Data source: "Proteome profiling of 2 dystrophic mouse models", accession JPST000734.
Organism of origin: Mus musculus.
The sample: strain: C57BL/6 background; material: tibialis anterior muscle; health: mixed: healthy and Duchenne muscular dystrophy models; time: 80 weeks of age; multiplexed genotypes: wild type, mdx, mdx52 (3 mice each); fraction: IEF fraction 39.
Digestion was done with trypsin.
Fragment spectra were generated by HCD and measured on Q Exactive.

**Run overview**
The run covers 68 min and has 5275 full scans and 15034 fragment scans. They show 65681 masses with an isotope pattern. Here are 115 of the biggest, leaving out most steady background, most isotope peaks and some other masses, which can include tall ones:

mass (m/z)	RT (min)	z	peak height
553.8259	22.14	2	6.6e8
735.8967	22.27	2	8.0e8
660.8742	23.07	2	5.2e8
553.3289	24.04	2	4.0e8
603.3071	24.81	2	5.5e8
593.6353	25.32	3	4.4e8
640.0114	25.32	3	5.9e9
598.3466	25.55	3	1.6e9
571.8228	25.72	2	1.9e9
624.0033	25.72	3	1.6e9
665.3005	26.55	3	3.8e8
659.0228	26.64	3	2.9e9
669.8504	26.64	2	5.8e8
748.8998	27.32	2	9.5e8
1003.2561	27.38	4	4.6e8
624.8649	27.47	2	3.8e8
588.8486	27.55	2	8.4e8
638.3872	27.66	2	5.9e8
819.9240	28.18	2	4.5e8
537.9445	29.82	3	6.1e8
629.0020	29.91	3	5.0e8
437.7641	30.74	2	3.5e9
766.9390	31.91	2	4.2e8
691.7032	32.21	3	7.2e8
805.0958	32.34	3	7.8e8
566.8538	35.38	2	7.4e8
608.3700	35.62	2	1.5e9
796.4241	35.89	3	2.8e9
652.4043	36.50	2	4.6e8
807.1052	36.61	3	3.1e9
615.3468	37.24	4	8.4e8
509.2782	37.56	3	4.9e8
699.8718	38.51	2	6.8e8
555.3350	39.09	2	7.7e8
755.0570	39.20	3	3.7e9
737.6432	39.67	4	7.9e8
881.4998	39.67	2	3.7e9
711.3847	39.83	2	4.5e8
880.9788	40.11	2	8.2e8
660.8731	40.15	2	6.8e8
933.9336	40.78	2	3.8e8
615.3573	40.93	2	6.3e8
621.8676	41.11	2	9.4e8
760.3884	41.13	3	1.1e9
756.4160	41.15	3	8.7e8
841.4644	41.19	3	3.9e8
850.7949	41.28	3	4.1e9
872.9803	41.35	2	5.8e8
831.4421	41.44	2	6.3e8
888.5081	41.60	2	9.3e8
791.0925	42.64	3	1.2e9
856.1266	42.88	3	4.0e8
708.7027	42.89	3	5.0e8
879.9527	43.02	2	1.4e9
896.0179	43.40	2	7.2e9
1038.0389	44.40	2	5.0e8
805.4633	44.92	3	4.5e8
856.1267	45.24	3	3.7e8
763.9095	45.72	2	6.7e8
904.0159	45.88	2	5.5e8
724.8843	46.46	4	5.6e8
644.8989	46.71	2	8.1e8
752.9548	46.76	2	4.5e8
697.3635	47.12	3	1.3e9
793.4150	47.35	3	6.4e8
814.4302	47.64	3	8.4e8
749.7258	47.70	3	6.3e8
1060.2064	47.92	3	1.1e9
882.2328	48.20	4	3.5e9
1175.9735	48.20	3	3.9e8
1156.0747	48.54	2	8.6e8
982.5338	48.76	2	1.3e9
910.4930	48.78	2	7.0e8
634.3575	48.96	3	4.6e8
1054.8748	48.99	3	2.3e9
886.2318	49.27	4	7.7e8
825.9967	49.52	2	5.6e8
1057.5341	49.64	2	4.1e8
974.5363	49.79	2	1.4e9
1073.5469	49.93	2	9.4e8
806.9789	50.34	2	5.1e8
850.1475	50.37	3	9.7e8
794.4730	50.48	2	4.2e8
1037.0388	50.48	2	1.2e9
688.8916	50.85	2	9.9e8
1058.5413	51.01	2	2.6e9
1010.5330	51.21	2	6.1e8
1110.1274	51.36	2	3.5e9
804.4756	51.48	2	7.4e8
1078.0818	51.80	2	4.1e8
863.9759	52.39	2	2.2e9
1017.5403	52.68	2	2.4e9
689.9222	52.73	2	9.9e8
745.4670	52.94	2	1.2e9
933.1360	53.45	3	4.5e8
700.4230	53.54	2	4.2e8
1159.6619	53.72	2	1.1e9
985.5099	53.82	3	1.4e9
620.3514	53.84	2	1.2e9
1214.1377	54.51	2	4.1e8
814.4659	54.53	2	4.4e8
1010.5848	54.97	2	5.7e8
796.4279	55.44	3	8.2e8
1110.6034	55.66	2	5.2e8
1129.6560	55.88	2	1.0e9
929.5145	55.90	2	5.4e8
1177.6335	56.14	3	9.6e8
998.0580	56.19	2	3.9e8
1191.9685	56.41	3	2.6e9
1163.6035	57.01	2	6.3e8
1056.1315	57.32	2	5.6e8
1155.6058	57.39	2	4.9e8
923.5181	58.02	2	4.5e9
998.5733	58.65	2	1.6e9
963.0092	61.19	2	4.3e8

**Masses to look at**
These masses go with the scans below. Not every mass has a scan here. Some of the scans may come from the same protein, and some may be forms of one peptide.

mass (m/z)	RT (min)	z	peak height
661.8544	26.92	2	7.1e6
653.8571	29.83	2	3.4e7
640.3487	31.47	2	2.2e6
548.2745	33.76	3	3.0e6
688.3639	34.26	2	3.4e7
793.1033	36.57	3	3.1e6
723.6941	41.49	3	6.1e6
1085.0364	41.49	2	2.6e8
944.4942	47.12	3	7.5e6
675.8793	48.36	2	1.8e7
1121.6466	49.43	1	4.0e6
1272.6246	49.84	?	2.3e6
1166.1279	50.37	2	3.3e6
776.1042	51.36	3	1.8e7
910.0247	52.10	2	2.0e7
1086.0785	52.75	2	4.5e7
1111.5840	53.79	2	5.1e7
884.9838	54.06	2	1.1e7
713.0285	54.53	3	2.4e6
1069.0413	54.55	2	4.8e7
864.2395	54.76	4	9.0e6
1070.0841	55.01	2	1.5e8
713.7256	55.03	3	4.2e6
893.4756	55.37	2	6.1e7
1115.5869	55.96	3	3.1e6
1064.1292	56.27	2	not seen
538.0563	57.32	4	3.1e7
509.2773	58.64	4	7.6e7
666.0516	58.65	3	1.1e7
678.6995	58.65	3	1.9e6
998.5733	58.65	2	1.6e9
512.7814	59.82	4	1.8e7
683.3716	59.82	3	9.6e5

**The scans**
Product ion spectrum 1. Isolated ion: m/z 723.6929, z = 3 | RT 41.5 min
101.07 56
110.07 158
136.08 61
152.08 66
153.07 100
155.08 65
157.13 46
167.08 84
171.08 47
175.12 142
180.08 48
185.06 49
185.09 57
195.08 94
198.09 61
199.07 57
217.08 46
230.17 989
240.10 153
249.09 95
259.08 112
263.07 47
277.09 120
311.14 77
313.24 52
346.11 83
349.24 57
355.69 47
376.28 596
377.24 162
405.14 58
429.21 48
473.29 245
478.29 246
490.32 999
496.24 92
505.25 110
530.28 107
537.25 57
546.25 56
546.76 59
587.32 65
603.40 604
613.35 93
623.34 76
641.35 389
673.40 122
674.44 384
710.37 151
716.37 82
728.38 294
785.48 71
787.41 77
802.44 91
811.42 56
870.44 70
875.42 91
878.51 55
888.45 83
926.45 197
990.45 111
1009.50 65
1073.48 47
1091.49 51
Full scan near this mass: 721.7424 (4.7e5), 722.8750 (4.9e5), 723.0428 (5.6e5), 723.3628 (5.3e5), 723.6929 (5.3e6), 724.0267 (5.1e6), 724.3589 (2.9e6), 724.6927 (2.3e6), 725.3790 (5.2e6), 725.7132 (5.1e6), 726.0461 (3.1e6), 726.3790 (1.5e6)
Fragment matches:
| m/z | ion |
|---|---|
| 101.07 | imm. Q |
| 136.08 | imm. Y |
| 199.07 | internal-DT-H2O |
| 217.08 | internal-DT |
| 230.17 | intact tag |
| 249.09 | internal-TM[+15.9949] |
| 259.08 | internal-M[+15.9949]E-H2O |
| 263.07 | internal-M[+15.9949]D |
| 277.09 | internal-M[+15.9949]E |
| 349.24 | a1 |
| 376.28 | y1 |
| 377.24 | b1 |
| 405.14 | internal-M[+15.9949]EQ |
| 473.29 | y2-NH3 |
| 478.29 | b2 |
| 490.32 | y2 |
| 603.40 | y3 |
| 613.35 | a3 |
| 623.34 | b3-H2O |
| 641.35 | b3 |
| 674.44 | y4 |
| 710.37 | b4-H2O |
| 728.38 | b4 |
| 785.48 | y5-NH3 |
| 811.42 | b5-CH4SO |
| 875.42 | b5 |
| 926.45 | b6-CH4SO |
| 990.45 | b6 |
| 1073.48 | b7-H2O |
| 1091.49 | b7 |
Interpretation: [+229.1629]-FTYSM[+15.9949]DTM[+15.9949]EQALNK[+229.1629] (99%)

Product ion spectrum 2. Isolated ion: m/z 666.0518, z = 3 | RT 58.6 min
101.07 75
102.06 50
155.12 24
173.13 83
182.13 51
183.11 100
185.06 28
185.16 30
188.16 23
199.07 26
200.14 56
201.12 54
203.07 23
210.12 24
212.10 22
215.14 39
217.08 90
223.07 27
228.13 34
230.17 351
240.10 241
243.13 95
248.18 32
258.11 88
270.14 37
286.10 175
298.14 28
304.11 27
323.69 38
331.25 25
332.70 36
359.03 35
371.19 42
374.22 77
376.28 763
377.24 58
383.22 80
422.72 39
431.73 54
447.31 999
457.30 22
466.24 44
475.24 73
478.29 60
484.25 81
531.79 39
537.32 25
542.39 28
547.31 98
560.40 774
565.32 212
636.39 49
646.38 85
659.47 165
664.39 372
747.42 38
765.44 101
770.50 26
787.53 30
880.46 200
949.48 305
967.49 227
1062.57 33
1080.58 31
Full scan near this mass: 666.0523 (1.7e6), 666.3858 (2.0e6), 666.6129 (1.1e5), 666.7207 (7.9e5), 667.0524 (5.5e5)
Fragment matches:
| m/z | ion |
|---|---|
| 101.07 | imm. Q |
| 102.06 | imm. E |
| 173.13 | internal-VT-CO |
| 183.11 | internal-VT-H2O |
| 185.06 | internal-DS-H2O |
| 199.07 | internal-TD-H2O |
| 200.14 | internal-QV-CO |
| 201.12 | internal-VT |
| 203.07 | internal-DS |
| 215.14 | internal-LE-CO |
| 217.08 | internal-TD |
| 228.13 | internal-QV |
| 230.17 | intact tag |
| 240.10 | internal-EQ-H2O |
| 243.13 | internal-LE |
| 258.11 | internal-EQ |
| 286.10 | internal-TDS-H2O |
| 304.11 | internal-TDS |
| 371.19 | internal-LEQ |
| 376.28 | y1 |
| 377.24 | b1 |
| 447.31 | y2 |
| 478.29 | b2 |
| 537.32 | a3 |
| 542.39 | y3-H2O |
| 547.31 | b3-H2O |
| 560.40 | y3 |
| 565.32 | b3 |
| 636.39 | a4 |
| 646.38 | b4-H2O |
| 659.47 | y4 |
| 664.39 | b4 |
| 747.42 | b5-H2O |
| 765.44 | b5 |
| 770.50 | y5-NH3 |
| 787.53 | y5 |
| 880.46 | b6 |
| 949.48 | b7-H2O |
| 967.49 | b7 |
| 1062.57 | b8-H2O |
| 1080.58 | b8 |
Interpretation: [+229.1629]-FTSVTDSLEQVLAK[+229.1629] (99%)

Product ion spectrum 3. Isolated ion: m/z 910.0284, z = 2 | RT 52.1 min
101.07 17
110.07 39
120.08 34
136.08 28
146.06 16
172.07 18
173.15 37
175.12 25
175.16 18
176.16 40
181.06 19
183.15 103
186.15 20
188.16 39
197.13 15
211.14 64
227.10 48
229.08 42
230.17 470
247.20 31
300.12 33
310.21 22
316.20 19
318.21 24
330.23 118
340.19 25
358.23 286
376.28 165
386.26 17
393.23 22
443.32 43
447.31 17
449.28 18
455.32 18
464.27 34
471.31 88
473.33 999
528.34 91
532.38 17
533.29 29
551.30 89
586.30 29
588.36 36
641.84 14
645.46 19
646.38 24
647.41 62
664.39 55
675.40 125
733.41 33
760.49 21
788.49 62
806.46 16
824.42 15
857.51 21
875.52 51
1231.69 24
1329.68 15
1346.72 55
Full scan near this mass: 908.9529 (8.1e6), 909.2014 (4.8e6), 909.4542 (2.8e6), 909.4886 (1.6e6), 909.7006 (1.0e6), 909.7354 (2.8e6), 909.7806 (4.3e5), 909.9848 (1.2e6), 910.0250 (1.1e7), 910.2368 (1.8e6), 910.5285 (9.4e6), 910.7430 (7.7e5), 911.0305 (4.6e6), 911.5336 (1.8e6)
Fragment matches:
| m/z | ion |
|---|---|
| 101.07 | imm. Q |
| 120.08 | imm. F |
| 230.17 | intact tag |
| 330.23 | a1 |
| 358.23 | b1 |
| 376.28 | y1 |
| 443.32 | a2 |
| 455.32 | y2-H2O |
| 471.31 | b2 |
| 473.33 | y2 |
| 528.34 | b3 |
| 588.36 | y3 |
| 647.41 | a4 |
| 675.40 | b4 |
| 760.49 | a5 |
| 788.49 | b5 |
| 857.51 | b6-H2O |
| 875.52 | b6 |
| 1231.69 | b9 |
| 1329.68 | b10-NH3 |
| 1346.72 | b10 |
Interpretation: [+229.1629]-QIGFLSLQDDPK[+229.1629] (99%)

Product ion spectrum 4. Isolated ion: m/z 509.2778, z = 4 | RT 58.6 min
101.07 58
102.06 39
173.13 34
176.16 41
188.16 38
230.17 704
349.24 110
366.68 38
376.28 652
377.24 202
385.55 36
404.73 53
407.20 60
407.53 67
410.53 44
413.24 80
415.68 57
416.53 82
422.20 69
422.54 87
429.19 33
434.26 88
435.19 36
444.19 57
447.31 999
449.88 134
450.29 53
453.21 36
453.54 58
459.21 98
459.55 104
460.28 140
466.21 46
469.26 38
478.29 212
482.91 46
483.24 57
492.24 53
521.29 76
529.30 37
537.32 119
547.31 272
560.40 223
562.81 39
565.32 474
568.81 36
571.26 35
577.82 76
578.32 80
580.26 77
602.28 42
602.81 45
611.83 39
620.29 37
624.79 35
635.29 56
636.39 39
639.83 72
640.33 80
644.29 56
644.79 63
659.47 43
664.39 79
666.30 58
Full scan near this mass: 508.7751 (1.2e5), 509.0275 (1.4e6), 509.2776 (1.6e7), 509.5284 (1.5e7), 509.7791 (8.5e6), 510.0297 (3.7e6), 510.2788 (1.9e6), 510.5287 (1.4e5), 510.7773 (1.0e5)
Relative to scan 2, this peptide measures about 37.95 Da heavier. The peaks in common include scan 2's b1, b2, b3, b4, y1, y2, y3 and y4.
Fragment matches:
| m/z | ion |
|---|---|
| 101.07 | imm. Q |
| 230.17 | intact tag |
| 349.24 | a1 |
| 376.28 | y1 |
| 377.24 | b1 |
| 447.31 | y2 |
| 450.29 | a2 |
| 460.28 | b2-H2O |
| 478.29 | b2 |
| 537.32 | a3 |
| 547.31 | b3-H2O |
| 560.40 | y3 |
| 565.32 | b3 |
| 568.81 | y8-H2O 2+ |
| 577.82 | y8 2+ |
| 578.32 | y8 2+ iso1 |
| 636.39 | a4 |
| 659.47 | y4 |
| 664.39 | b4 |
Interpretation: [+229.1629]-FTSVTDSLEQVLAK[+229.1629] with a calcium ion in place of two protons (+37.947 Da) (unlocalised) (90%)

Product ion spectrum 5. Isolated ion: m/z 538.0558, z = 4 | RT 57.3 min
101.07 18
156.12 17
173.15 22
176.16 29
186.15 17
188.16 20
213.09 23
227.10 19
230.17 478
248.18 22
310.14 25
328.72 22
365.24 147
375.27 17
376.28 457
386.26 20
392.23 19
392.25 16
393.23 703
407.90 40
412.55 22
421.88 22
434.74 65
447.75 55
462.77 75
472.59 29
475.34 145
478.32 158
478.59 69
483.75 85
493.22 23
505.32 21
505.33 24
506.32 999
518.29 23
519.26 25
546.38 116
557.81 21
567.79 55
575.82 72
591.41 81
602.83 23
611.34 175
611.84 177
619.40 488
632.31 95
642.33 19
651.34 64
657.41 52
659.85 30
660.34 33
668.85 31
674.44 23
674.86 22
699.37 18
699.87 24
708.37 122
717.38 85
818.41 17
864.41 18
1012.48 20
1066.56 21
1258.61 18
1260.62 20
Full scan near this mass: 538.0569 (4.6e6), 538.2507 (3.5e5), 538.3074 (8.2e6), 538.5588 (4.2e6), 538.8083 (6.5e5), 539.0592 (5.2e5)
Fragment matches: none made
Interpretation: unknown

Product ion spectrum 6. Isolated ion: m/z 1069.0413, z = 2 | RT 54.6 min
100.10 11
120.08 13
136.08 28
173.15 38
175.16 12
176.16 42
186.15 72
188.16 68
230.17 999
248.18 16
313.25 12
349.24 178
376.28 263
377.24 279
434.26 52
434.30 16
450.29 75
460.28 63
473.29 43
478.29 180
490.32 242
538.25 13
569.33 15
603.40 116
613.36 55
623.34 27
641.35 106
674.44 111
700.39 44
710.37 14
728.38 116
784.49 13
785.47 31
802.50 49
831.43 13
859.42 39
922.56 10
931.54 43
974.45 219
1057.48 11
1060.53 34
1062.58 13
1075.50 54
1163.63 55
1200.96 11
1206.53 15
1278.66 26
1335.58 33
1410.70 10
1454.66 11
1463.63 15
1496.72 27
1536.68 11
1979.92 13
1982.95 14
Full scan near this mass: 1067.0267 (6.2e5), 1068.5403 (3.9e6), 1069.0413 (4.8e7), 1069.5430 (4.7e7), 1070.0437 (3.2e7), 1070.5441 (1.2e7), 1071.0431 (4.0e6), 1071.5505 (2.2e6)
Against scan 1, this peptide measures about 31.99 Da lighter. The peaks in common include that scan's b1, b2, b3, b4, y1, y2, y3 and y4.
Fragment matches:
| m/z | ion |
|---|---|
| 120.08 | imm. F |
| 136.08 | imm. Y |
| 230.17 | intact tag |
| 349.24 | a1 |
| 376.28 | y1 |
| 377.24 | b1 |
| 450.29 | a2 |
| 460.28 | b2-H2O |
| 473.29 | y2-NH3 |
| 478.29 | b2 |
| 490.32 | y2 |
| 603.40 | y3 |
| 613.36 | a3 |
| 623.34 | b3-H2O |
| 641.35 | b3 |
| 674.44 | y4 |
| 700.39 | a4 |
| 710.37 | b4-H2O |
| 728.38 | b4 |
| 785.47 | y5-NH3 |
| 802.50 | y5 |
| 831.43 | a5 |
| 859.42 | b5 |
| 931.54 | y6 |
| 974.45 | b6 |
| 1057.48 | b7-H2O |
| 1060.53 | p-NH3 2+ |
| 1062.58 | y7 |
| 1075.50 | b7 |
| 1163.63 | y8 |
| 1206.53 | b8 |
| 1278.66 | y9 |
| 1335.58 | b9 |
| 1463.63 | b10 |
| 1496.72 | y11 |
Interpretation: [+229.1629]-FTYSMDTMEQALNK[+229.1629] (99%)

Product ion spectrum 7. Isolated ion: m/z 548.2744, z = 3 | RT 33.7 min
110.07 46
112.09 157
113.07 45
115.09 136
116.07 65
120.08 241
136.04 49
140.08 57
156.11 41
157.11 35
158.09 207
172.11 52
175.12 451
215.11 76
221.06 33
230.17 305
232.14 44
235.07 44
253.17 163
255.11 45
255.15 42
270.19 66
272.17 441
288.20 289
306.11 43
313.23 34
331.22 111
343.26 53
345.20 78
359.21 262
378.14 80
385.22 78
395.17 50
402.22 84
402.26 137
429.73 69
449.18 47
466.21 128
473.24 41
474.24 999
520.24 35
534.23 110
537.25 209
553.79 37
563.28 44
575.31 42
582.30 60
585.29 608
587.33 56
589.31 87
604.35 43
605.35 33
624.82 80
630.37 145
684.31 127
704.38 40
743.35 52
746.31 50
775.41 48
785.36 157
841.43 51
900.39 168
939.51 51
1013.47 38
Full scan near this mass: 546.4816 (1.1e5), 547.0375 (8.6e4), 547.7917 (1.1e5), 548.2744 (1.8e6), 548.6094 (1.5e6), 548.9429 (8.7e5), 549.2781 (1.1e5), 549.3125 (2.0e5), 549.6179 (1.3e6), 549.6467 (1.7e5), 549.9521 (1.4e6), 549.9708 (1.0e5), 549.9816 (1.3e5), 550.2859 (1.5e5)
Fragment matches:
| m/z | ion |
|---|---|
| 112.09 | imm. R-NH3 |
| 120.08 | imm. F |
| 157.11 | y1-H2O |
| 158.09 | y1-NH3 |
| 175.12 | y1 |
| 215.11 | y2-NH3 |
| 221.06 | internal-M[+31.9898]G |
| 230.17 | intact tag |
| 232.14 | y2 |
| 235.07 | internal-AM[+31.9898] |
| 270.19 | internal-LR |
| 306.11 | internal-AAM[+31.9898] |
| 331.22 | a1 |
| 359.21 | b1 |
| 378.14 | y3-NH3 |
| 385.22 | internal-DLR |
| 395.17 | y3 |
| 429.73 | b5 2+ |
| 449.18 | y4-NH3 |
| 466.21 | y4 |
| 474.24 | b2 |
| 520.24 | y9-NH3 2+ |
| 537.25 | y5 |
| 553.79 | b7 2+ |
| 585.29 | y10 2+ |
| 587.33 | b3 |
| 589.31 | b8 2+ |
| 624.82 | b9 2+ |
| 684.31 | y6 |
| 785.36 | y7 |
| 841.43 | b5-NH3 |
| 900.39 | y8 |
Interpretation: [+229.1629]-EDLRDTFAAM[+31.9898]GR (90%)

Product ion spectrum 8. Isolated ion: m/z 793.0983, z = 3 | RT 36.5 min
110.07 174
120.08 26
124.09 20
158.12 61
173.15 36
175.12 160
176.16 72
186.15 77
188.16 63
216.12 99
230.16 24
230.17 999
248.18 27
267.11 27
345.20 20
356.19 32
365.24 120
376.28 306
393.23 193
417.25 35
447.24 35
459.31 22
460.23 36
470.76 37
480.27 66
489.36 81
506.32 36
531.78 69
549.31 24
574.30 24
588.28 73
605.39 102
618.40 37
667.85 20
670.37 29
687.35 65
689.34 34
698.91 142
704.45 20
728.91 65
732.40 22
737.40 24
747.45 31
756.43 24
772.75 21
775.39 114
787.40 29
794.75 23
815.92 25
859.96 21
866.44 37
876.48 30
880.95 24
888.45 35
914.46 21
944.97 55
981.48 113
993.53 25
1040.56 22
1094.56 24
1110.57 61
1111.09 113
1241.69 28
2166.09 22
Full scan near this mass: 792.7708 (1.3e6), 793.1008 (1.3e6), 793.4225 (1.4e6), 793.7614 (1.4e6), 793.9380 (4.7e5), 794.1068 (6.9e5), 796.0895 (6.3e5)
Fragment matches:
| m/z | ion |
|---|---|
| 230.17 | intact tag |
| 376.28 | y1 |
| 489.36 | y2 |
| 618.40 | y3 |
| 698.91 | y7 2+ |
| 737.40 | b4 |
| 747.45 | y4 |
| 756.43 | y8 2+ |
| 815.92 | b9 2+ |
| 866.44 | b5 |
| 876.48 | y5 |
| 944.97 | b11 2+ |
| 981.48 | b6 |
Interpretation: YSEK[+229.1629]EDK[+229.1629]YEEEIK[+229.1629] (99%)

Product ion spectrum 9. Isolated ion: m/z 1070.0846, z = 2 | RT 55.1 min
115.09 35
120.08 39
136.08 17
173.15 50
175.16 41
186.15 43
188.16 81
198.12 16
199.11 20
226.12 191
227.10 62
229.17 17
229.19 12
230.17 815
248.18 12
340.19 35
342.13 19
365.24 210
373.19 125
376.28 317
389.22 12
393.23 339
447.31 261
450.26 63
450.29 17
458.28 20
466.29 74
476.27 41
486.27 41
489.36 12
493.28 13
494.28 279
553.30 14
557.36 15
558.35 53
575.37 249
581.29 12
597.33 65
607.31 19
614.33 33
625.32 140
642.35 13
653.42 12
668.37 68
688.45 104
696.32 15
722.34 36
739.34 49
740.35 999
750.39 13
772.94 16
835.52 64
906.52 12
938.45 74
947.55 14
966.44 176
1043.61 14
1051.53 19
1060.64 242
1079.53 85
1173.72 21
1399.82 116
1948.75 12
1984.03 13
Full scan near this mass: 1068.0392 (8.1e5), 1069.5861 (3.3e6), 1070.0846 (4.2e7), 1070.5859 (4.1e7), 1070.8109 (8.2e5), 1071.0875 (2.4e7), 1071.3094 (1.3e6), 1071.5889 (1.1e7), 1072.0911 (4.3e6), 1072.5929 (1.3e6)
Fragment matches:
| m/z | ion |
|---|---|
| 120.08 | imm. F |
| 136.08 | imm. Y |
| 198.12 | internal-PQ-CO |
| 199.11 | internal-PE-CO |
| 226.12 | internal-PQ |
| 227.10 | internal-PE |
| 230.17 | intact tag |
| 340.19 | internal-PEL |
| 342.13 | internal-DPE |
| 365.24 | a1 |
| 373.19 | internal-PQF |
| 376.28 | y1 |
| 389.22 | internal-QFI |
| 393.23 | b1 |
| 447.31 | y2 |
| 466.29 | a2 |
| 476.27 | b2-H2O |
| 486.27 | internal-LPQF |
| 494.28 | b2 |
| 557.36 | y3-H2O |
| 558.35 | y3-NH3 |
| 575.37 | y3 |
| 597.33 | a3 |
| 607.31 | b3-H2O |
| 614.33 | internal-PQFIQ |
| 625.32 | b3 |
| 688.45 | y4 |
| 722.34 | b4-H2O |
| 740.35 | b4 |
| 835.52 | y5 |
| 938.45 | a6 |
| 966.44 | b6 |
| 1043.61 | y7-NH3 |
| 1051.53 | a7 |
| 1060.64 | y7 |
| 1079.53 | b7 |
| 1173.72 | y8 |
| 1399.82 | y10 |
Interpretation: [+229.1629]-YTMDPELPQFIQAK[+229.1629] (99%)

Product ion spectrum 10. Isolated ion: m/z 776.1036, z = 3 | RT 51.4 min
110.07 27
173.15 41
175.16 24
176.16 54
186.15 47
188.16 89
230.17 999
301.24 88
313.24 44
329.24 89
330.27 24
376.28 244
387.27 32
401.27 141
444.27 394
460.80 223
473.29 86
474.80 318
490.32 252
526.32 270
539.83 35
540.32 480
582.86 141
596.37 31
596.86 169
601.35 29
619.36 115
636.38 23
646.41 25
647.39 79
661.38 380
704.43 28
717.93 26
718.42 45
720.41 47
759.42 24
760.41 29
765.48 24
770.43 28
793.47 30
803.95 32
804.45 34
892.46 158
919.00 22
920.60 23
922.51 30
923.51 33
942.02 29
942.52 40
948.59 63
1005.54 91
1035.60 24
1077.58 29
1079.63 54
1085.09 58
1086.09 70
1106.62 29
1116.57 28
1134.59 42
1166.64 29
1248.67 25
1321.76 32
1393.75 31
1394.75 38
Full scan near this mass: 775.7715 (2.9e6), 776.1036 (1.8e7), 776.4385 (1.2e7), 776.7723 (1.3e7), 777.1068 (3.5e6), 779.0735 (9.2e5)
Fragment matches:
| m/z | ion |
|---|---|
| 230.17 | intact tag |
| 301.24 | a1 |
| 329.24 | b1 |
| 376.28 | y1 |
| 401.27 | b3 2+ |
| 444.27 | b2 |
| 473.29 | y2-NH3 |
| 474.80 | b4 2+ |
| 490.32 | y2 |
| 540.32 | b5 2+ |
| 596.86 | b6 2+ |
| 601.35 | y3-H2O |
| 619.36 | y3 |
| 636.38 | internal-K[+229.1629]FM |
| 661.38 | b7 2+ |
| 717.93 | b8 2+ |
| 718.42 | b8 2+ iso1 |
| 720.41 | y4 |
| 759.42 | y5-H2O |
| 770.43 | p-NH3 3+ |
| 803.95 | b10 2+ |
| 804.45 | b10 2+ iso1 |
| 892.46 | y6 |
| 919.00 | b12 2+ |
| 920.60 | a4 |
| 942.02 | y12 2+ |
| 942.52 | y12 2+ iso1 |
| 948.59 | b4 |
| 1005.54 | y7 |
| 1079.63 | b5 |
| 1116.57 | y8-H2O |
| 1134.59 | y8 |
| 1321.76 | b7 |
Interpretation: [+229.1629]-VDK[+229.1629]FMIELDGTENK[+229.1629] (99%)

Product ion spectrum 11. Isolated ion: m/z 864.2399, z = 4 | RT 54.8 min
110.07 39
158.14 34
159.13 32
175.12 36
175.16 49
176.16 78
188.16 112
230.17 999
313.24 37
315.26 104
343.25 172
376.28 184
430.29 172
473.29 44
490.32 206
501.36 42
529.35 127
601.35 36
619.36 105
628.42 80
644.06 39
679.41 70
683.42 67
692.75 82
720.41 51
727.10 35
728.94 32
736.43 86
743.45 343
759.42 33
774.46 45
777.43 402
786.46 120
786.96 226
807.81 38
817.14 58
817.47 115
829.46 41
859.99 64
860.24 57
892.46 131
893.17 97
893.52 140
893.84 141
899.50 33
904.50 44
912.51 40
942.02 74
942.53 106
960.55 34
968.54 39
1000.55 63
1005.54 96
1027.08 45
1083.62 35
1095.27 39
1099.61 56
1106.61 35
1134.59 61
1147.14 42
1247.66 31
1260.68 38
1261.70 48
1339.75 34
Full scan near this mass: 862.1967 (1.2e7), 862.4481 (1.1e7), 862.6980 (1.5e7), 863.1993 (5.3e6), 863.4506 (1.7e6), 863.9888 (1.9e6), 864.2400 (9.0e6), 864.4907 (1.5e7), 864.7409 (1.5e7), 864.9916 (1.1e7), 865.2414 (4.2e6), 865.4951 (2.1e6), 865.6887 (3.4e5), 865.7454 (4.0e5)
Relative to scan 10, this peptide measures about 1127.64 Da heavier. Recurring here: that scan's y1, y2, y3, y4, y6, y7, y8 and y12 2+.
Fragment matches:
| m/z | ion |
|---|---|
| 230.17 | intact tag |
| 315.26 | a1 |
| 343.25 | b1 |
| 376.28 | y1 |
| 430.29 | b2 |
| 473.29 | y2-NH3 |
| 490.32 | y2 |
| 501.36 | a3 |
| 529.35 | b3 |
| 601.35 | y3-H2O |
| 619.36 | y3 |
| 628.42 | b4 |
| 679.41 | b8 2+ |
| 692.75 | b12 3+ |
| 720.41 | y4 |
| 728.94 | b9 2+ |
| 736.43 | b13 3+ |
| 743.45 | b5 |
| 759.42 | y5-H2O |
| 777.43 | y5 |
| 786.46 | b10 2+ |
| 786.96 | b10 2+ iso1 |
| 817.14 | b15 3+ |
| 817.47 | b15 3+ iso1 |
| 859.99 | p-NH3 4+ |
| 860.24 | p-NH3 4+ iso1 |
| 892.46 | y6 |
| 893.17 | b17 3+ |
| 904.50 | y17 3+ |
| 942.02 | y12 2+ |
| 942.53 | y12 2+ iso1 |
| 1000.55 | b7 |
| 1005.54 | y7 |
| 1134.59 | y8 |
| 1247.66 | y9 |
Interpretation: [+229.1629]-LSVVDQEK[+229.1629]VDK[+229.1629]FMIELDGTENK[+229.1629] (99%)

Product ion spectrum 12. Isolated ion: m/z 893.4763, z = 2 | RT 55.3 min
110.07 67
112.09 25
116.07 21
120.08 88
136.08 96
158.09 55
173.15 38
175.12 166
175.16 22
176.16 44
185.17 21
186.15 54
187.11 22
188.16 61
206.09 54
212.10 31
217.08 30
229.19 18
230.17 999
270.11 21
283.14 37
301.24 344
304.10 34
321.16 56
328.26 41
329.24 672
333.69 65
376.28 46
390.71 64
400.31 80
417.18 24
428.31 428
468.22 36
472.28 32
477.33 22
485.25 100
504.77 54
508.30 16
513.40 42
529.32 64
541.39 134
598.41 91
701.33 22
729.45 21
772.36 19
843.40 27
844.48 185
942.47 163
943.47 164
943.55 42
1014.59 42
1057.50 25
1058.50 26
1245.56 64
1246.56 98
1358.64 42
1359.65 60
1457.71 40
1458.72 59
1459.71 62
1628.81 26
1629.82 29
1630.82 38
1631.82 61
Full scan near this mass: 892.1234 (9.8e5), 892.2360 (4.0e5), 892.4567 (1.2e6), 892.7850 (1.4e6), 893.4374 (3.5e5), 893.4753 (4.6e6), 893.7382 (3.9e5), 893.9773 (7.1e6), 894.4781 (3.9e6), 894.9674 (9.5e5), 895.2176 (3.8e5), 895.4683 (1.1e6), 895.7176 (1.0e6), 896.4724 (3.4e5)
Fragment matches:
| m/z | ion |
|---|---|
| 112.09 | imm. R-NH3 |
| 120.08 | imm. F |
| 136.08 | imm. Y |
| 158.09 | y1-NH3 |
| 175.12 | y1 |
| 217.08 | internal-SE |
| 230.17 | intact tag |
| 301.24 | a1 |
| 304.10 | internal-GMD |
| 321.16 | y2-NH3 |
| 329.24 | b1 |
| 400.31 | a2 |
| 417.18 | internal-IGMD |
| 428.31 | b2 |
| 468.22 | y3-NH3 |
| 485.25 | y3 |
| 513.40 | a3 |
| 541.39 | b3 |
| 598.41 | b4 |
| 701.33 | y5 |
| 729.45 | b5 |
| 772.36 | y6 |
| 843.40 | y7 |
| 844.48 | b6 |
| 942.47 | y8 |
| 943.47 | y8 iso1 |
| 943.55 | b7 |
| 1014.59 | b8 |
| 1057.50 | y9 |
| 1058.50 | y9 iso1 |
| 1245.56 | y11 |
| 1358.64 | y12 |
| 1359.65 | y12 iso1 |
| 1457.71 | y13 |
| 1458.72 | y13 iso1 |
| 1459.71 | y13 iso2 |
Interpretation: [+229.1629]-VVIGMDVAASEFYR (99%)

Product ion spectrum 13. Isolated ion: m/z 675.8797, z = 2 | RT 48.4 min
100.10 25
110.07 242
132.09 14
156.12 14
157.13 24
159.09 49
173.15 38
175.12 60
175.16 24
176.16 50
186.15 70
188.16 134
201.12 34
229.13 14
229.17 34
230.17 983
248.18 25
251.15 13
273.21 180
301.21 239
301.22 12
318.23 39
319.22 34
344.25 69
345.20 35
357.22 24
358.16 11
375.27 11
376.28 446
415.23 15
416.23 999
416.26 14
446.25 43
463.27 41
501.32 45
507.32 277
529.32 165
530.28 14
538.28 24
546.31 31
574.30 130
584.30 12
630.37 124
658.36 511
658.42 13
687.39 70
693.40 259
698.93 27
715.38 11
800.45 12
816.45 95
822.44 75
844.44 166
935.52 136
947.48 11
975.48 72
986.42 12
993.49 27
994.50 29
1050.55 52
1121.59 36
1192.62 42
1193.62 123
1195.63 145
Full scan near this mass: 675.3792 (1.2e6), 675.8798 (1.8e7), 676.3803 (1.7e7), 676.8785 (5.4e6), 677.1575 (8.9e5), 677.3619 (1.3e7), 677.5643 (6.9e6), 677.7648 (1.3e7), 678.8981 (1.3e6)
Fragment matches:
| m/z | ion |
|---|---|
| 159.09 | imm. W |
| 230.17 | intact tag |
| 273.21 | a1 |
| 301.21 | b1 |
| 358.16 | internal-DLE |
| 376.28 | y1 |
| 416.23 | b2 |
| 501.32 | a3 |
| 507.32 | y2 |
| 529.32 | b3 |
| 630.37 | a4 |
| 658.36 | b4 |
| 693.40 | y3 |
| 816.45 | a5 |
| 822.44 | y4 |
| 844.44 | b5 |
| 935.52 | y5 |
| 947.48 | a6 |
| 975.48 | b6 |
| 1050.55 | y6 |
Interpretation: [+229.1629]-ADLEWMK[+229.1629] (99%)

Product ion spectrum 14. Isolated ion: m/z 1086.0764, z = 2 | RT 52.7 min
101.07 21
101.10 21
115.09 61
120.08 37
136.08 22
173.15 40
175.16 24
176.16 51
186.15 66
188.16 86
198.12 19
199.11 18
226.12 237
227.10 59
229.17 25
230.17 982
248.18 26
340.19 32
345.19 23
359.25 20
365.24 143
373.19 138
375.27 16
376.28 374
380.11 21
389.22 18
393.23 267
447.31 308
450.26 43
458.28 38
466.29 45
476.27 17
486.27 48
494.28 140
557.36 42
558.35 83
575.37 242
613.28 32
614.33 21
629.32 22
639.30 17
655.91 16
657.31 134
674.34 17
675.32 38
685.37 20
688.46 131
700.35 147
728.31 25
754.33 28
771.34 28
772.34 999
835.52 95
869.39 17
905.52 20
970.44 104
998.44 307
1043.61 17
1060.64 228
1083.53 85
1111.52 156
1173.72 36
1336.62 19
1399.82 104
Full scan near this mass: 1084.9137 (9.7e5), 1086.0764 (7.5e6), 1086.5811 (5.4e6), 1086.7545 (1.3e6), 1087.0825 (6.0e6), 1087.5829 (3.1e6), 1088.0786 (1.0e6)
Compared with scan 9, the neutral mass is about 31.98 Da heavier. Shared peaks include scan 9's y1, y2, y3, y4, y5, y7, y8 and y10. Moved by the same mass: scan 9's b3 to 657.31, b4 to 772.34, b6 to 998.44, b7 to 1111.52.
Fragment matches:
| m/z | ion |
|---|---|
| 101.07 | imm. Q |
| 120.08 | imm. F |
| 136.08 | imm. Y |
| 198.12 | internal-PQ-CO |
| 199.11 | internal-PE-CO |
| 226.12 | internal-PQ |
| 227.10 | internal-PE |
| 230.17 | intact tag |
| 340.19 | internal-PEL |
| 359.25 | y1-NH3 |
| 365.24 | a1 |
| 373.19 | internal-PQF |
| 376.28 | y1 |
| 380.11 | internal-TM[+31.9898]D |
| 389.22 | internal-QFI |
| 393.23 | b1 |
| 447.31 | y2 |
| 466.29 | a2 |
| 476.27 | b2-H2O |
| 486.27 | internal-LPQF |
| 494.28 | b2 |
| 557.36 | y3-H2O |
| 558.35 | y3-NH3 |
| 575.37 | y3 |
| 614.33 | internal-PQFIQ |
| 629.32 | a3 |
| 639.30 | b3-H2O |
| 657.31 | b3 |
| 685.37 | internal-PQFIQA |
| 688.46 | y4 |
| 754.33 | b4-H2O |
| 772.34 | b4 |
| 835.52 | y5 |
| 869.39 | b5 |
| 970.44 | a6 |
| 998.44 | b6 |
| 1043.61 | y7-NH3 |
| 1060.64 | y7 |
| 1083.53 | a7 |
| 1111.52 | b7 |
| 1173.72 | y8 |
| 1336.62 | b9 |
| 1399.82 | y10 |
Interpretation: [+229.1629]-YTM[+31.9898]DPELPQFIQAK[+229.1629] (90%)

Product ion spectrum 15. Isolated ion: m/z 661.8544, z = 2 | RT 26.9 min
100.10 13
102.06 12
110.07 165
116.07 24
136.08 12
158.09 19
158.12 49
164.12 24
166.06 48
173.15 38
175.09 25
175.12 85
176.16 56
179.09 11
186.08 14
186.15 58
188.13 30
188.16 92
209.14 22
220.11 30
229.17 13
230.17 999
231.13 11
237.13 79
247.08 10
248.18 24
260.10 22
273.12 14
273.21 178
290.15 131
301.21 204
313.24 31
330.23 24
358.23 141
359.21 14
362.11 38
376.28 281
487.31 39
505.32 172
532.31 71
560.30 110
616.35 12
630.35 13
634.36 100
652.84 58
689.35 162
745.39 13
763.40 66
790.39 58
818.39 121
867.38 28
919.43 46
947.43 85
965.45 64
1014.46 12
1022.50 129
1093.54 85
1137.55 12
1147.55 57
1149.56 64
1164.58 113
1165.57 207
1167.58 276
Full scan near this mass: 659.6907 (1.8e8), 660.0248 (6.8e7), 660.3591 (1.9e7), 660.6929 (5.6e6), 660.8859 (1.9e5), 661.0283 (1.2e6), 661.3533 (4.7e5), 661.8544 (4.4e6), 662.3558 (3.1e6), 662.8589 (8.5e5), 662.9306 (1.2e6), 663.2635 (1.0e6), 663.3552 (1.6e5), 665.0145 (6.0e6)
Fragment matches:
| m/z | ion |
|---|---|
| 102.06 | imm. E |
| 230.17 | intact tag |
| 273.21 | a1 |
| 301.21 | b1 |
| 330.23 | a2 |
| 358.23 | b2 |
| 376.28 | y1 |
| 487.31 | y2-H2O |
| 505.32 | y2 |
| 532.31 | a3 |
| 560.30 | b3 |
| 616.35 | y3-H2O |
| 634.36 | y3 |
| 652.84 | p-H2O 2+ |
| 689.35 | b4 |
| 745.39 | y4-H2O |
| 763.40 | y4 |
| 790.39 | a5 |
| 818.39 | b5 |
| 919.43 | a6 |
| 947.43 | b6 |
| 1022.50 | y6 |
Interpretation: [+229.1629]-AGW[+15.9949]EEEK[+229.1629] (90%)

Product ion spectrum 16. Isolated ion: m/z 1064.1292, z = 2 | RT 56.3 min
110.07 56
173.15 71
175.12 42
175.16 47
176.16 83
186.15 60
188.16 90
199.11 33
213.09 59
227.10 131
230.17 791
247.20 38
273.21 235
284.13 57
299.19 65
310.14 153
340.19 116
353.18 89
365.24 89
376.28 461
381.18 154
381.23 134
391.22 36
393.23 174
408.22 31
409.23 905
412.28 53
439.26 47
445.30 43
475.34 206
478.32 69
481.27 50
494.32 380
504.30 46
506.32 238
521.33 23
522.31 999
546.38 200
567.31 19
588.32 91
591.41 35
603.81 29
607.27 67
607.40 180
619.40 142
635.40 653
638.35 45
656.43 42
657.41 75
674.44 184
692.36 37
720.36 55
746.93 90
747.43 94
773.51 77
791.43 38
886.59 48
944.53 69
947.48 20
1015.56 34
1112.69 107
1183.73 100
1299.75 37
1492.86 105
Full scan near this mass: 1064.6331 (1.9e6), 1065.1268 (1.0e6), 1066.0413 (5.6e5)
Fragment matches: none made
Interpretation: unknown

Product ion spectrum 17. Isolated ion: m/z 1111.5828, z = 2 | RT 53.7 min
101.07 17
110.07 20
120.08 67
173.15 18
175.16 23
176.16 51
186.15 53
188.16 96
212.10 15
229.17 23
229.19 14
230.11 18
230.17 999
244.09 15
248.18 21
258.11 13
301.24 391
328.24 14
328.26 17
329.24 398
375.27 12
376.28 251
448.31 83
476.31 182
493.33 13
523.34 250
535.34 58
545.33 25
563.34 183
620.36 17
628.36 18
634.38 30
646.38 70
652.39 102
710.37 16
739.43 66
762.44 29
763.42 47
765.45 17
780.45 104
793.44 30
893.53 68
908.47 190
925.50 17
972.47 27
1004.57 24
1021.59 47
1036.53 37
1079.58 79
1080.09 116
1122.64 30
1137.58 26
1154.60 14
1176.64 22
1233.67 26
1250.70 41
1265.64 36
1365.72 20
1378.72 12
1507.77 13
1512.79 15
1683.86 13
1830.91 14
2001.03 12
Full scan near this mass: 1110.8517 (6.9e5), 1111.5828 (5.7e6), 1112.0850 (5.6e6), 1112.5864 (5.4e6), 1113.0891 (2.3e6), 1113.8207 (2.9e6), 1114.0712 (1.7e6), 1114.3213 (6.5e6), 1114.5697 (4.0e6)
Fragment matches:
| m/z | ion |
|---|---|
| 101.07 | imm. Q |
| 120.08 | imm. F |
| 212.10 | internal-QT-H2O |
| 230.11 | internal-QT |
| 230.17 | intact tag |
| 244.09 | internal-DQ |
| 258.11 | internal-QE |
| 301.24 | a1 |
| 329.24 | b1 |
| 376.28 | y1 |
| 448.31 | a2 |
| 476.31 | b2 |
| 523.34 | y2 |
| 535.34 | a3 |
| 545.33 | b3-H2O |
| 563.34 | b3 |
| 634.38 | y3-H2O |
| 646.38 | b4-CH4SO |
| 652.39 | y3 |
| 710.37 | b4 |
| 762.44 | y4-H2O |
| 763.42 | y4-NH3 |
| 780.45 | y4 |
| 793.44 | b5-CH4SO |
| 893.53 | y5 |
| 908.47 | b6-CH4SO |
| 972.47 | b6 |
| 1004.57 | y6-NH3 |
| 1021.59 | y6 |
| 1036.53 | b7-CH4SO |
| 1079.58 | p-CH4SO 2+ |
| 1080.09 | p-CH4SO 2+ iso1 |
| 1122.64 | y7 |
| 1137.58 | b8-CH4SO |
| 1233.67 | y8-NH3 |
| 1250.70 | y8 |
| 1265.64 | b9-CH4SO |
| 1365.72 | y9 |
| 1378.72 | b10-CH4SO |
| 1512.79 | y10 |
Interpretation: [+229.1629]-VFSM[+15.9949]FDQTQIQEFK[+229.1629] (99%)

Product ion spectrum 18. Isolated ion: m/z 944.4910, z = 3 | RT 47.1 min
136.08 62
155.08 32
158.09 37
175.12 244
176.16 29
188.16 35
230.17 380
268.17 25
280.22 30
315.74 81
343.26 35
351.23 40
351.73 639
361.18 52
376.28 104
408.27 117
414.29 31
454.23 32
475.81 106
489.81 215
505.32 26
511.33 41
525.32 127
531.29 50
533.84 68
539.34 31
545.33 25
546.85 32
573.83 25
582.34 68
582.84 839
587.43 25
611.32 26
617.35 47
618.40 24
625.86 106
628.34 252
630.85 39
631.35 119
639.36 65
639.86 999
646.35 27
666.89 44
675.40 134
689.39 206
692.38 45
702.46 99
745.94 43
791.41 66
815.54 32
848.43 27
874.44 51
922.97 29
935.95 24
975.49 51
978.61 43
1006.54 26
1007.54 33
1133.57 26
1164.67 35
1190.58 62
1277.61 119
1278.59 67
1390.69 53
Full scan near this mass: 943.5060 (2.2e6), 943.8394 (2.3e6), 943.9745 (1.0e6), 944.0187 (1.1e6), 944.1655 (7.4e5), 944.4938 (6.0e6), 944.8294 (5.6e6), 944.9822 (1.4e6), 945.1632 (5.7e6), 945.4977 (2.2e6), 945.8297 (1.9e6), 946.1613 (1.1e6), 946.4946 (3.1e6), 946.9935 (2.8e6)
Fragment matches:
| m/z | ion |
|---|---|
| 136.08 | imm. Y |
| 155.08 | internal-PG |
| 158.09 | y1-NH3 |
| 175.12 | y1 |
| 230.17 | intact tag |
| 268.17 | internal-PGI |
| 351.73 | b2 2+ |
| 361.18 | y3 |
| 408.27 | b3 2+ |
| 454.23 | internal-PGIAD |
| 489.81 | b4 2+ |
| 525.32 | b5 2+ |
| 531.29 | y5 |
| 573.83 | b6-H2O 2+ |
| 582.84 | b6 2+ |
| 587.43 | b1 |
| 611.32 | y6-NH3 |
| 628.34 | y6 |
| 630.85 | b7-H2O 2+ |
| 631.35 | b7-NH3 2+ |
| 639.86 | b7 2+ |
| 689.39 | b8 2+ |
| 702.46 | b2 |
| 745.94 | b9 2+ |
| 791.41 | y7 |
| 815.54 | b3 |
| 874.44 | y8-CH4SO |
| 975.49 | y9-CH4SO |
| 978.61 | b4 |
| 1133.57 | y11-CH4SO |
| 1164.67 | b6 |
| 1190.58 | y12-CH4SO |
| 1277.61 | y13-CH4SO |
| 1390.69 | y14-CH4SO |
Interpretation: [+229.1629]-K[+229.1629]DLYAN[+0.9840]NVLSGGTTM[+15.9949]YPGIADR (95%)

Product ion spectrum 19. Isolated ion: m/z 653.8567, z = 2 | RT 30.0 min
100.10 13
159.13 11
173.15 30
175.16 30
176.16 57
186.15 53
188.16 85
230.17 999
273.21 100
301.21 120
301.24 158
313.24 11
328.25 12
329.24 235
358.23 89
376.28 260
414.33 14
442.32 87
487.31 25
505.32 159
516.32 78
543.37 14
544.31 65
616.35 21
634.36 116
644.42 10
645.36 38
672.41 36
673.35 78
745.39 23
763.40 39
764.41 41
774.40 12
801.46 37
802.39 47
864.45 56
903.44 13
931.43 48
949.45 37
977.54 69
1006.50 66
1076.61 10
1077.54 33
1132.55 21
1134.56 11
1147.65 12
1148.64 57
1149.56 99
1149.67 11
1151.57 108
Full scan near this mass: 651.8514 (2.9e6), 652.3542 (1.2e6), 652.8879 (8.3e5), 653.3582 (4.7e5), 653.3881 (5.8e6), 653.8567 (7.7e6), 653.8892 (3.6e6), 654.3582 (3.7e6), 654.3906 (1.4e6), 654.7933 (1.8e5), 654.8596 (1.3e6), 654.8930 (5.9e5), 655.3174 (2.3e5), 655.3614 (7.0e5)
Compared with scan 15, the neutral mass is about 16.00 Da lighter. Recurring here: that scan's b1, b2, y1, y2, y3 and y4. Shifted by that mass: scan 15's b3 to 544.31, b4 to 673.35, b5 to 802.39, b6 to 931.43, y6 to 1006.50.
Fragment matches:
| m/z | ion |
|---|---|
| 230.17 | intact tag |
| 273.21 | a1 |
| 301.21 | b1 |
| 358.23 | b2 |
| 376.28 | y1 |
| 487.31 | y2-H2O |
| 505.32 | y2 |
| 516.32 | a3 |
| 544.31 | b3 |
| 616.35 | y3-H2O |
| 634.36 | y3 |
| 645.36 | a4 |
| 673.35 | b4 |
| 745.39 | y4-H2O |
| 763.40 | y4 |
| 774.40 | a5 |
| 802.39 | b5 |
| 903.44 | a6 |
| 931.43 | b6 |
| 1006.50 | y6 |
Interpretation: [+229.1629]-AGWEEEK[+229.1629] (99%)

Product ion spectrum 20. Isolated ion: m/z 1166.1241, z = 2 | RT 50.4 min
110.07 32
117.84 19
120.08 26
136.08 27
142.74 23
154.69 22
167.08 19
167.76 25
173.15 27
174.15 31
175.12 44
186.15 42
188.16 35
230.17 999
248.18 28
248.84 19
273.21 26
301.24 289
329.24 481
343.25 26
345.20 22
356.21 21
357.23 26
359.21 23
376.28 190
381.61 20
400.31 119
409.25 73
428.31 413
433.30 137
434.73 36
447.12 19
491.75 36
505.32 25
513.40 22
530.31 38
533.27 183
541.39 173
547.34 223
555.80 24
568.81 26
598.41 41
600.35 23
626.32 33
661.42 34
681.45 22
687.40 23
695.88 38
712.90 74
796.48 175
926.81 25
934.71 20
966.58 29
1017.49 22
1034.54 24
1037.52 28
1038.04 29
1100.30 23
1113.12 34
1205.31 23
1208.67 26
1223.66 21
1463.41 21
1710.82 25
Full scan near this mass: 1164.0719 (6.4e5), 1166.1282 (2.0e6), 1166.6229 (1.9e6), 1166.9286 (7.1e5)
Fragment matches:
| m/z | ion |
|---|---|
| 120.08 | imm. F |
| 136.08 | imm. Y |
| 230.17 | intact tag |
| 301.24 | a1 |
| 329.24 | b1 |
| 376.28 | y1 |
| 400.31 | a2 |
| 428.31 | b2 |
| 433.30 | y2 |
| 513.40 | a3 |
| 530.31 | y3-H2O |
| 541.39 | b3 |
| 598.41 | b4 |
| 681.45 | b5-CH4SO |
| 687.40 | y4-NH3 |
| 796.48 | b6-CH4SO |
| 966.58 | b8-CH4SO |
Interpretation: [+229.1629]-VVIGM[+15.9949]DVAASEFYRN[+0.9840]GK[+229.1629] (40%)

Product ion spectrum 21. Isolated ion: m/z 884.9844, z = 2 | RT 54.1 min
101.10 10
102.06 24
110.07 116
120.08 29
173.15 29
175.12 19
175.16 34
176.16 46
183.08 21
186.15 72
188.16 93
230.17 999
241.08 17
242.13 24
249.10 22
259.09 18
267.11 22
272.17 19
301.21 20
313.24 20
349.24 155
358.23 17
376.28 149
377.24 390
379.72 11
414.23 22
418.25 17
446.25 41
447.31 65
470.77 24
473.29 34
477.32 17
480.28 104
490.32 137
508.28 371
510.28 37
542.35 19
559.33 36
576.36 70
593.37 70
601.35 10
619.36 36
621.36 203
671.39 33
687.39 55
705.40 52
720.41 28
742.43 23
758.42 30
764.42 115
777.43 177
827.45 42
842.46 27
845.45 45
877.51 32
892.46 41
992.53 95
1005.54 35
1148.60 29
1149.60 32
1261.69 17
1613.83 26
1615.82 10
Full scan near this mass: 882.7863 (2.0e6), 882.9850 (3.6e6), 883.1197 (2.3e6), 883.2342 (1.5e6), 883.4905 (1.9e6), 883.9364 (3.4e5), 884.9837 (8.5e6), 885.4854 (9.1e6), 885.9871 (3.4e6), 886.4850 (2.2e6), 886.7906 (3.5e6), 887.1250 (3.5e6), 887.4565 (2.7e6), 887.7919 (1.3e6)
Relative to scan 10, this peptide measures about 557.33 Da lighter. Recurring here: scan 10's y1, y2, y3, y4, y6 and y7. Moved by the same mass: that scan's b7 to 764.42 (b4 here).
Fragment matches:
| m/z | ion |
|---|---|
| 102.06 | imm. E |
| 120.08 | imm. F |
| 230.17 | intact tag |
| 349.24 | a1 |
| 376.28 | y1 |
| 377.24 | b1 |
| 473.29 | y2-NH3 |
| 480.28 | a2 |
| 490.32 | y2 |
| 508.28 | b2 |
| 593.37 | a3 |
| 601.35 | y3-H2O |
| 619.36 | y3 |
| 621.36 | b3 |
| 720.41 | y4 |
| 764.42 | b4 |
| 777.43 | y5 |
| 877.51 | b5 |
| 892.46 | y6 |
| 992.53 | b6 |
| 1005.54 | y7 |
| 1148.60 | y8 |
| 1149.60 | y8 iso1 |
| 1261.69 | y9 |
Interpretation: [+229.1629]-FMIE[+14.0157]LDGTENK[+229.1629] (90%)

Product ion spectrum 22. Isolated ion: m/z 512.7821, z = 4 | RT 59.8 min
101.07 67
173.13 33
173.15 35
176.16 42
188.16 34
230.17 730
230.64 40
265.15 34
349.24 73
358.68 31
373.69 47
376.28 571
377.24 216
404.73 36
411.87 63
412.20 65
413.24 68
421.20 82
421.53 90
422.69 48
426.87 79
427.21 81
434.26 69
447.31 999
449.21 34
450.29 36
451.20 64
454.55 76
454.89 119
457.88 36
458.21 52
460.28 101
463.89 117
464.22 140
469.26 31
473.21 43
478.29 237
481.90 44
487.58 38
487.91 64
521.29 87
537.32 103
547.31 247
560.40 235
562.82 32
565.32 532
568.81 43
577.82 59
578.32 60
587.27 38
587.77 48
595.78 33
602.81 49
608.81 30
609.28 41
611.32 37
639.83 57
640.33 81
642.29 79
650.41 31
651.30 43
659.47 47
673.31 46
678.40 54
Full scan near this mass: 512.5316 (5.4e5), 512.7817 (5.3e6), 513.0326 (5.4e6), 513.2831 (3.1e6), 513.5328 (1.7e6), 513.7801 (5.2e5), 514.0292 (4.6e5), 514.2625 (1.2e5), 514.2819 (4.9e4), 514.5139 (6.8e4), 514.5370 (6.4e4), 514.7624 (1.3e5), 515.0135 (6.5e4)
Fragment matches:
| m/z | ion |
|---|---|
| 101.07 | imm. Q |
| 230.17 | intact tag |
| 349.24 | a1 |
| 376.28 | y1 |
| 377.24 | b1 |
| 447.31 | y2 |
| 450.29 | a2 |
| 460.28 | b2-H2O |
| 478.29 | b2 |
| 537.32 | a3 |
| 547.31 | b3-H2O |
| 560.40 | y3 |
| 565.32 | b3 |
| 568.81 | y8-H2O 2+ |
| 577.82 | y8 2+ |
| 578.32 | y8 2+ iso1 |
| 650.41 | a4 |
| 659.47 | y4 |
| 678.40 | b4 |
Interpretation: [+229.1629]-FTSITDSLEQVLAK[+229.1629] + a calcium ion in place of two protons (+37.947 Da) (site open) (90%)

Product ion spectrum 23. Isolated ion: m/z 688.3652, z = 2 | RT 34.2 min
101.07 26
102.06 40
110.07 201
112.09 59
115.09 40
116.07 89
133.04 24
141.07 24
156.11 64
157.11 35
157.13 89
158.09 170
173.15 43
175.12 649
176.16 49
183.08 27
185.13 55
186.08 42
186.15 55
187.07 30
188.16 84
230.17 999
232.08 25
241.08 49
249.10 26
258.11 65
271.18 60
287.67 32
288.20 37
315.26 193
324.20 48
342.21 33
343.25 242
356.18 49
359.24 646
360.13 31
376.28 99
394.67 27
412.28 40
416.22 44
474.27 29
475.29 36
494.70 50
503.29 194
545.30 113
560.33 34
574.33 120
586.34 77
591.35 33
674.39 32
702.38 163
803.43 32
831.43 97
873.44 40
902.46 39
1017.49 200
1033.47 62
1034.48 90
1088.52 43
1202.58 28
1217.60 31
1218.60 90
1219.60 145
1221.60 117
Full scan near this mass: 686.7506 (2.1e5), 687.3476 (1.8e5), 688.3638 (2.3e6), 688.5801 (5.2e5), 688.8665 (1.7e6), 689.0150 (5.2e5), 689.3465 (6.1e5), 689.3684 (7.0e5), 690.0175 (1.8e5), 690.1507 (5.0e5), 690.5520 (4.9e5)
Fragment matches:
| m/z | ion |
|---|---|
| 101.07 | imm. Q |
| 102.06 | imm. E |
| 112.09 | imm. R-NH3 |
| 133.04 | imm. C(cam) |
| 157.11 | y1-H2O |
| 157.13 | internal-AL-CO |
| 158.09 | y1-NH3 |
| 175.12 | y1 |
| 185.13 | internal-AL |
| 187.07 | internal-AD |
| 230.17 | intact tag |
| 232.08 | internal-C[+57.0215]A |
| 258.11 | internal-QE |
| 271.18 | y2-NH3 |
| 288.20 | y2 |
| 315.26 | a1 |
| 342.21 | y3-NH3 |
| 343.25 | b1 |
| 359.24 | y3 |
| 360.13 | internal-C[+57.0215]AQ |
| 474.27 | y4 |
| 475.29 | a2 |
| 503.29 | b2 |
| 545.30 | y5 |
| 574.33 | b3 |
| 674.39 | a4 |
| 702.38 | b4 |
| 803.43 | a5 |
| 831.43 | b5 |
| 873.44 | y8 |
| 902.46 | b6 |
| 1017.49 | b7 |
| 1033.47 | y9 |
| 1088.52 | b8 |
Interpretation: [+229.1629]-LC[+57.0215]AQEADALR (99%)

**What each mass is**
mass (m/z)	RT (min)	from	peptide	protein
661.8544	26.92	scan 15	[+229.1629]-AGW[+15.9949]EEEK[+229.1629]	Neb
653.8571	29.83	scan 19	[+229.1629]-AGWEEEK[+229.1629]	Neb
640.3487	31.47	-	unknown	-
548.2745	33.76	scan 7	[+229.1629]-EDLRDTFAAM[+31.9898]GR	Myl11
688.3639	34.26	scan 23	[+229.1629]-LC[+57.0215]AQEADALR	Synm
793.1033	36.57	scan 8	YSEK[+229.1629]EDK[+229.1629]YEEEIK[+229.1629]	Tpm4
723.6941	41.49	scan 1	[+229.1629]-FTYSM[+15.9949]DTM[+15.9949]EQALNK[+229.1629]	Neb
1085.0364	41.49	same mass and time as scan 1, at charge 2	[+229.1629]-FTYSM[+15.9949]DTM[+15.9949]EQALNK[+229.1629]	Neb
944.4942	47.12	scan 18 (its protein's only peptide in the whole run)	[+229.1629]-K[+229.1629]DLYAN[+0.9840]NVLSGGTTM[+15.9949]YPGIADR	Acta2 (or a close relative) (rests on one peptide)
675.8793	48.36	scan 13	[+229.1629]-ADLEWMK[+229.1629]	Neb
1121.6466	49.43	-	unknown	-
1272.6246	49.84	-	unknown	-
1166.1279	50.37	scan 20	[+229.1629]-VVIGM[+15.9949]DVAASEFYRN[+0.9840]GK[+229.1629] (only a guess)	Eno3, if the peptide is right
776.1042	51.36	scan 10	[+229.1629]-VDK[+229.1629]FMIELDGTENK[+229.1629]	Eno3
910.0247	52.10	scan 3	[+229.1629]-QIGFLSLQDDPK[+229.1629]	Neb
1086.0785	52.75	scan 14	[+229.1629]-YTM[+31.9898]DPELPQFIQAK[+229.1629]	Neb
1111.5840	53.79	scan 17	[+229.1629]-VFSM[+15.9949]FDQTQIQEFK[+229.1629]	Myl11
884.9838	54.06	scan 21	[+229.1629]-FMIE[+14.0157]LDGTENK[+229.1629]	Eno3
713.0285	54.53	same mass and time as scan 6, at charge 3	[+229.1629]-FTYSMDTMEQALNK[+229.1629]	Neb
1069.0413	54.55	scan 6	[+229.1629]-FTYSMDTMEQALNK[+229.1629]	Neb
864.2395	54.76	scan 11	[+229.1629]-LSVVDQEK[+229.1629]VDK[+229.1629]FMIELDGTENK[+229.1629]	Eno3
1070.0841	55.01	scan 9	[+229.1629]-YTMDPELPQFIQAK[+229.1629]	Neb
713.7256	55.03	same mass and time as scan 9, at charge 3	[+229.1629]-YTMDPELPQFIQAK[+229.1629]	Neb
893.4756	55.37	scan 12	[+229.1629]-VVIGMDVAASEFYR	Eno3 (or a close relative)
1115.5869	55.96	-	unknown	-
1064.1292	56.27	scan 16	unknown	-
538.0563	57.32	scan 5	unknown	-
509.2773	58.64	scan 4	[+229.1629]-FTSVTDSLEQVLAK[+229.1629] with a calcium ion in place of two protons (+37.947 Da); the site is not settled	Neb
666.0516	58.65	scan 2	[+229.1629]-FTSVTDSLEQVLAK[+229.1629]	Neb
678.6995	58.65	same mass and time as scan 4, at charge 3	[+229.1629]-FTSVTDSLEQVLAK[+229.1629], carrying a calcium ion in place of two protons (+37.947 Da) at an undetermined site	Neb
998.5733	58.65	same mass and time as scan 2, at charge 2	[+229.1629]-FTSVTDSLEQVLAK[+229.1629]	Neb
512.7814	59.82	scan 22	[+229.1629]-FTSITDSLEQVLAK[+229.1629], carrying a calcium ion in place of two protons (+37.947 Da) at an undetermined site	Neb
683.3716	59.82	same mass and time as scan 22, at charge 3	[+229.1629]-FTSITDSLEQVLAK[+229.1629] + a calcium ion in place of two protons (+37.947 Da) (site open)	Neb

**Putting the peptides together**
- Scans 1, 2, 3, 4, 6, 9, 13, 14, 15, 19 and 22: 7 peptides of Nebulin (Neb, A0A571BF58). These scans cover residues 1511-1524, 1582-1593, 1720-1733, 1781-1787, 2937-2950, 3624-3630 and 3666-3679 of its 7523 residues.
- Scans 7 and 17: 2 peptides of Myosin regulatory light chain 11 (Myl11, P97457). These scans cover residues 18-31 and 48-59 of its 169 residues.
- Scans 10, 11, 12 and 21: 4 peptides of Beta-enolase (Eno3, P21550). These scans cover residues 82-103 and 240-253 of its 434 residues. 1 of the peptides could also come from a close relative. Scan 20 may belong here too.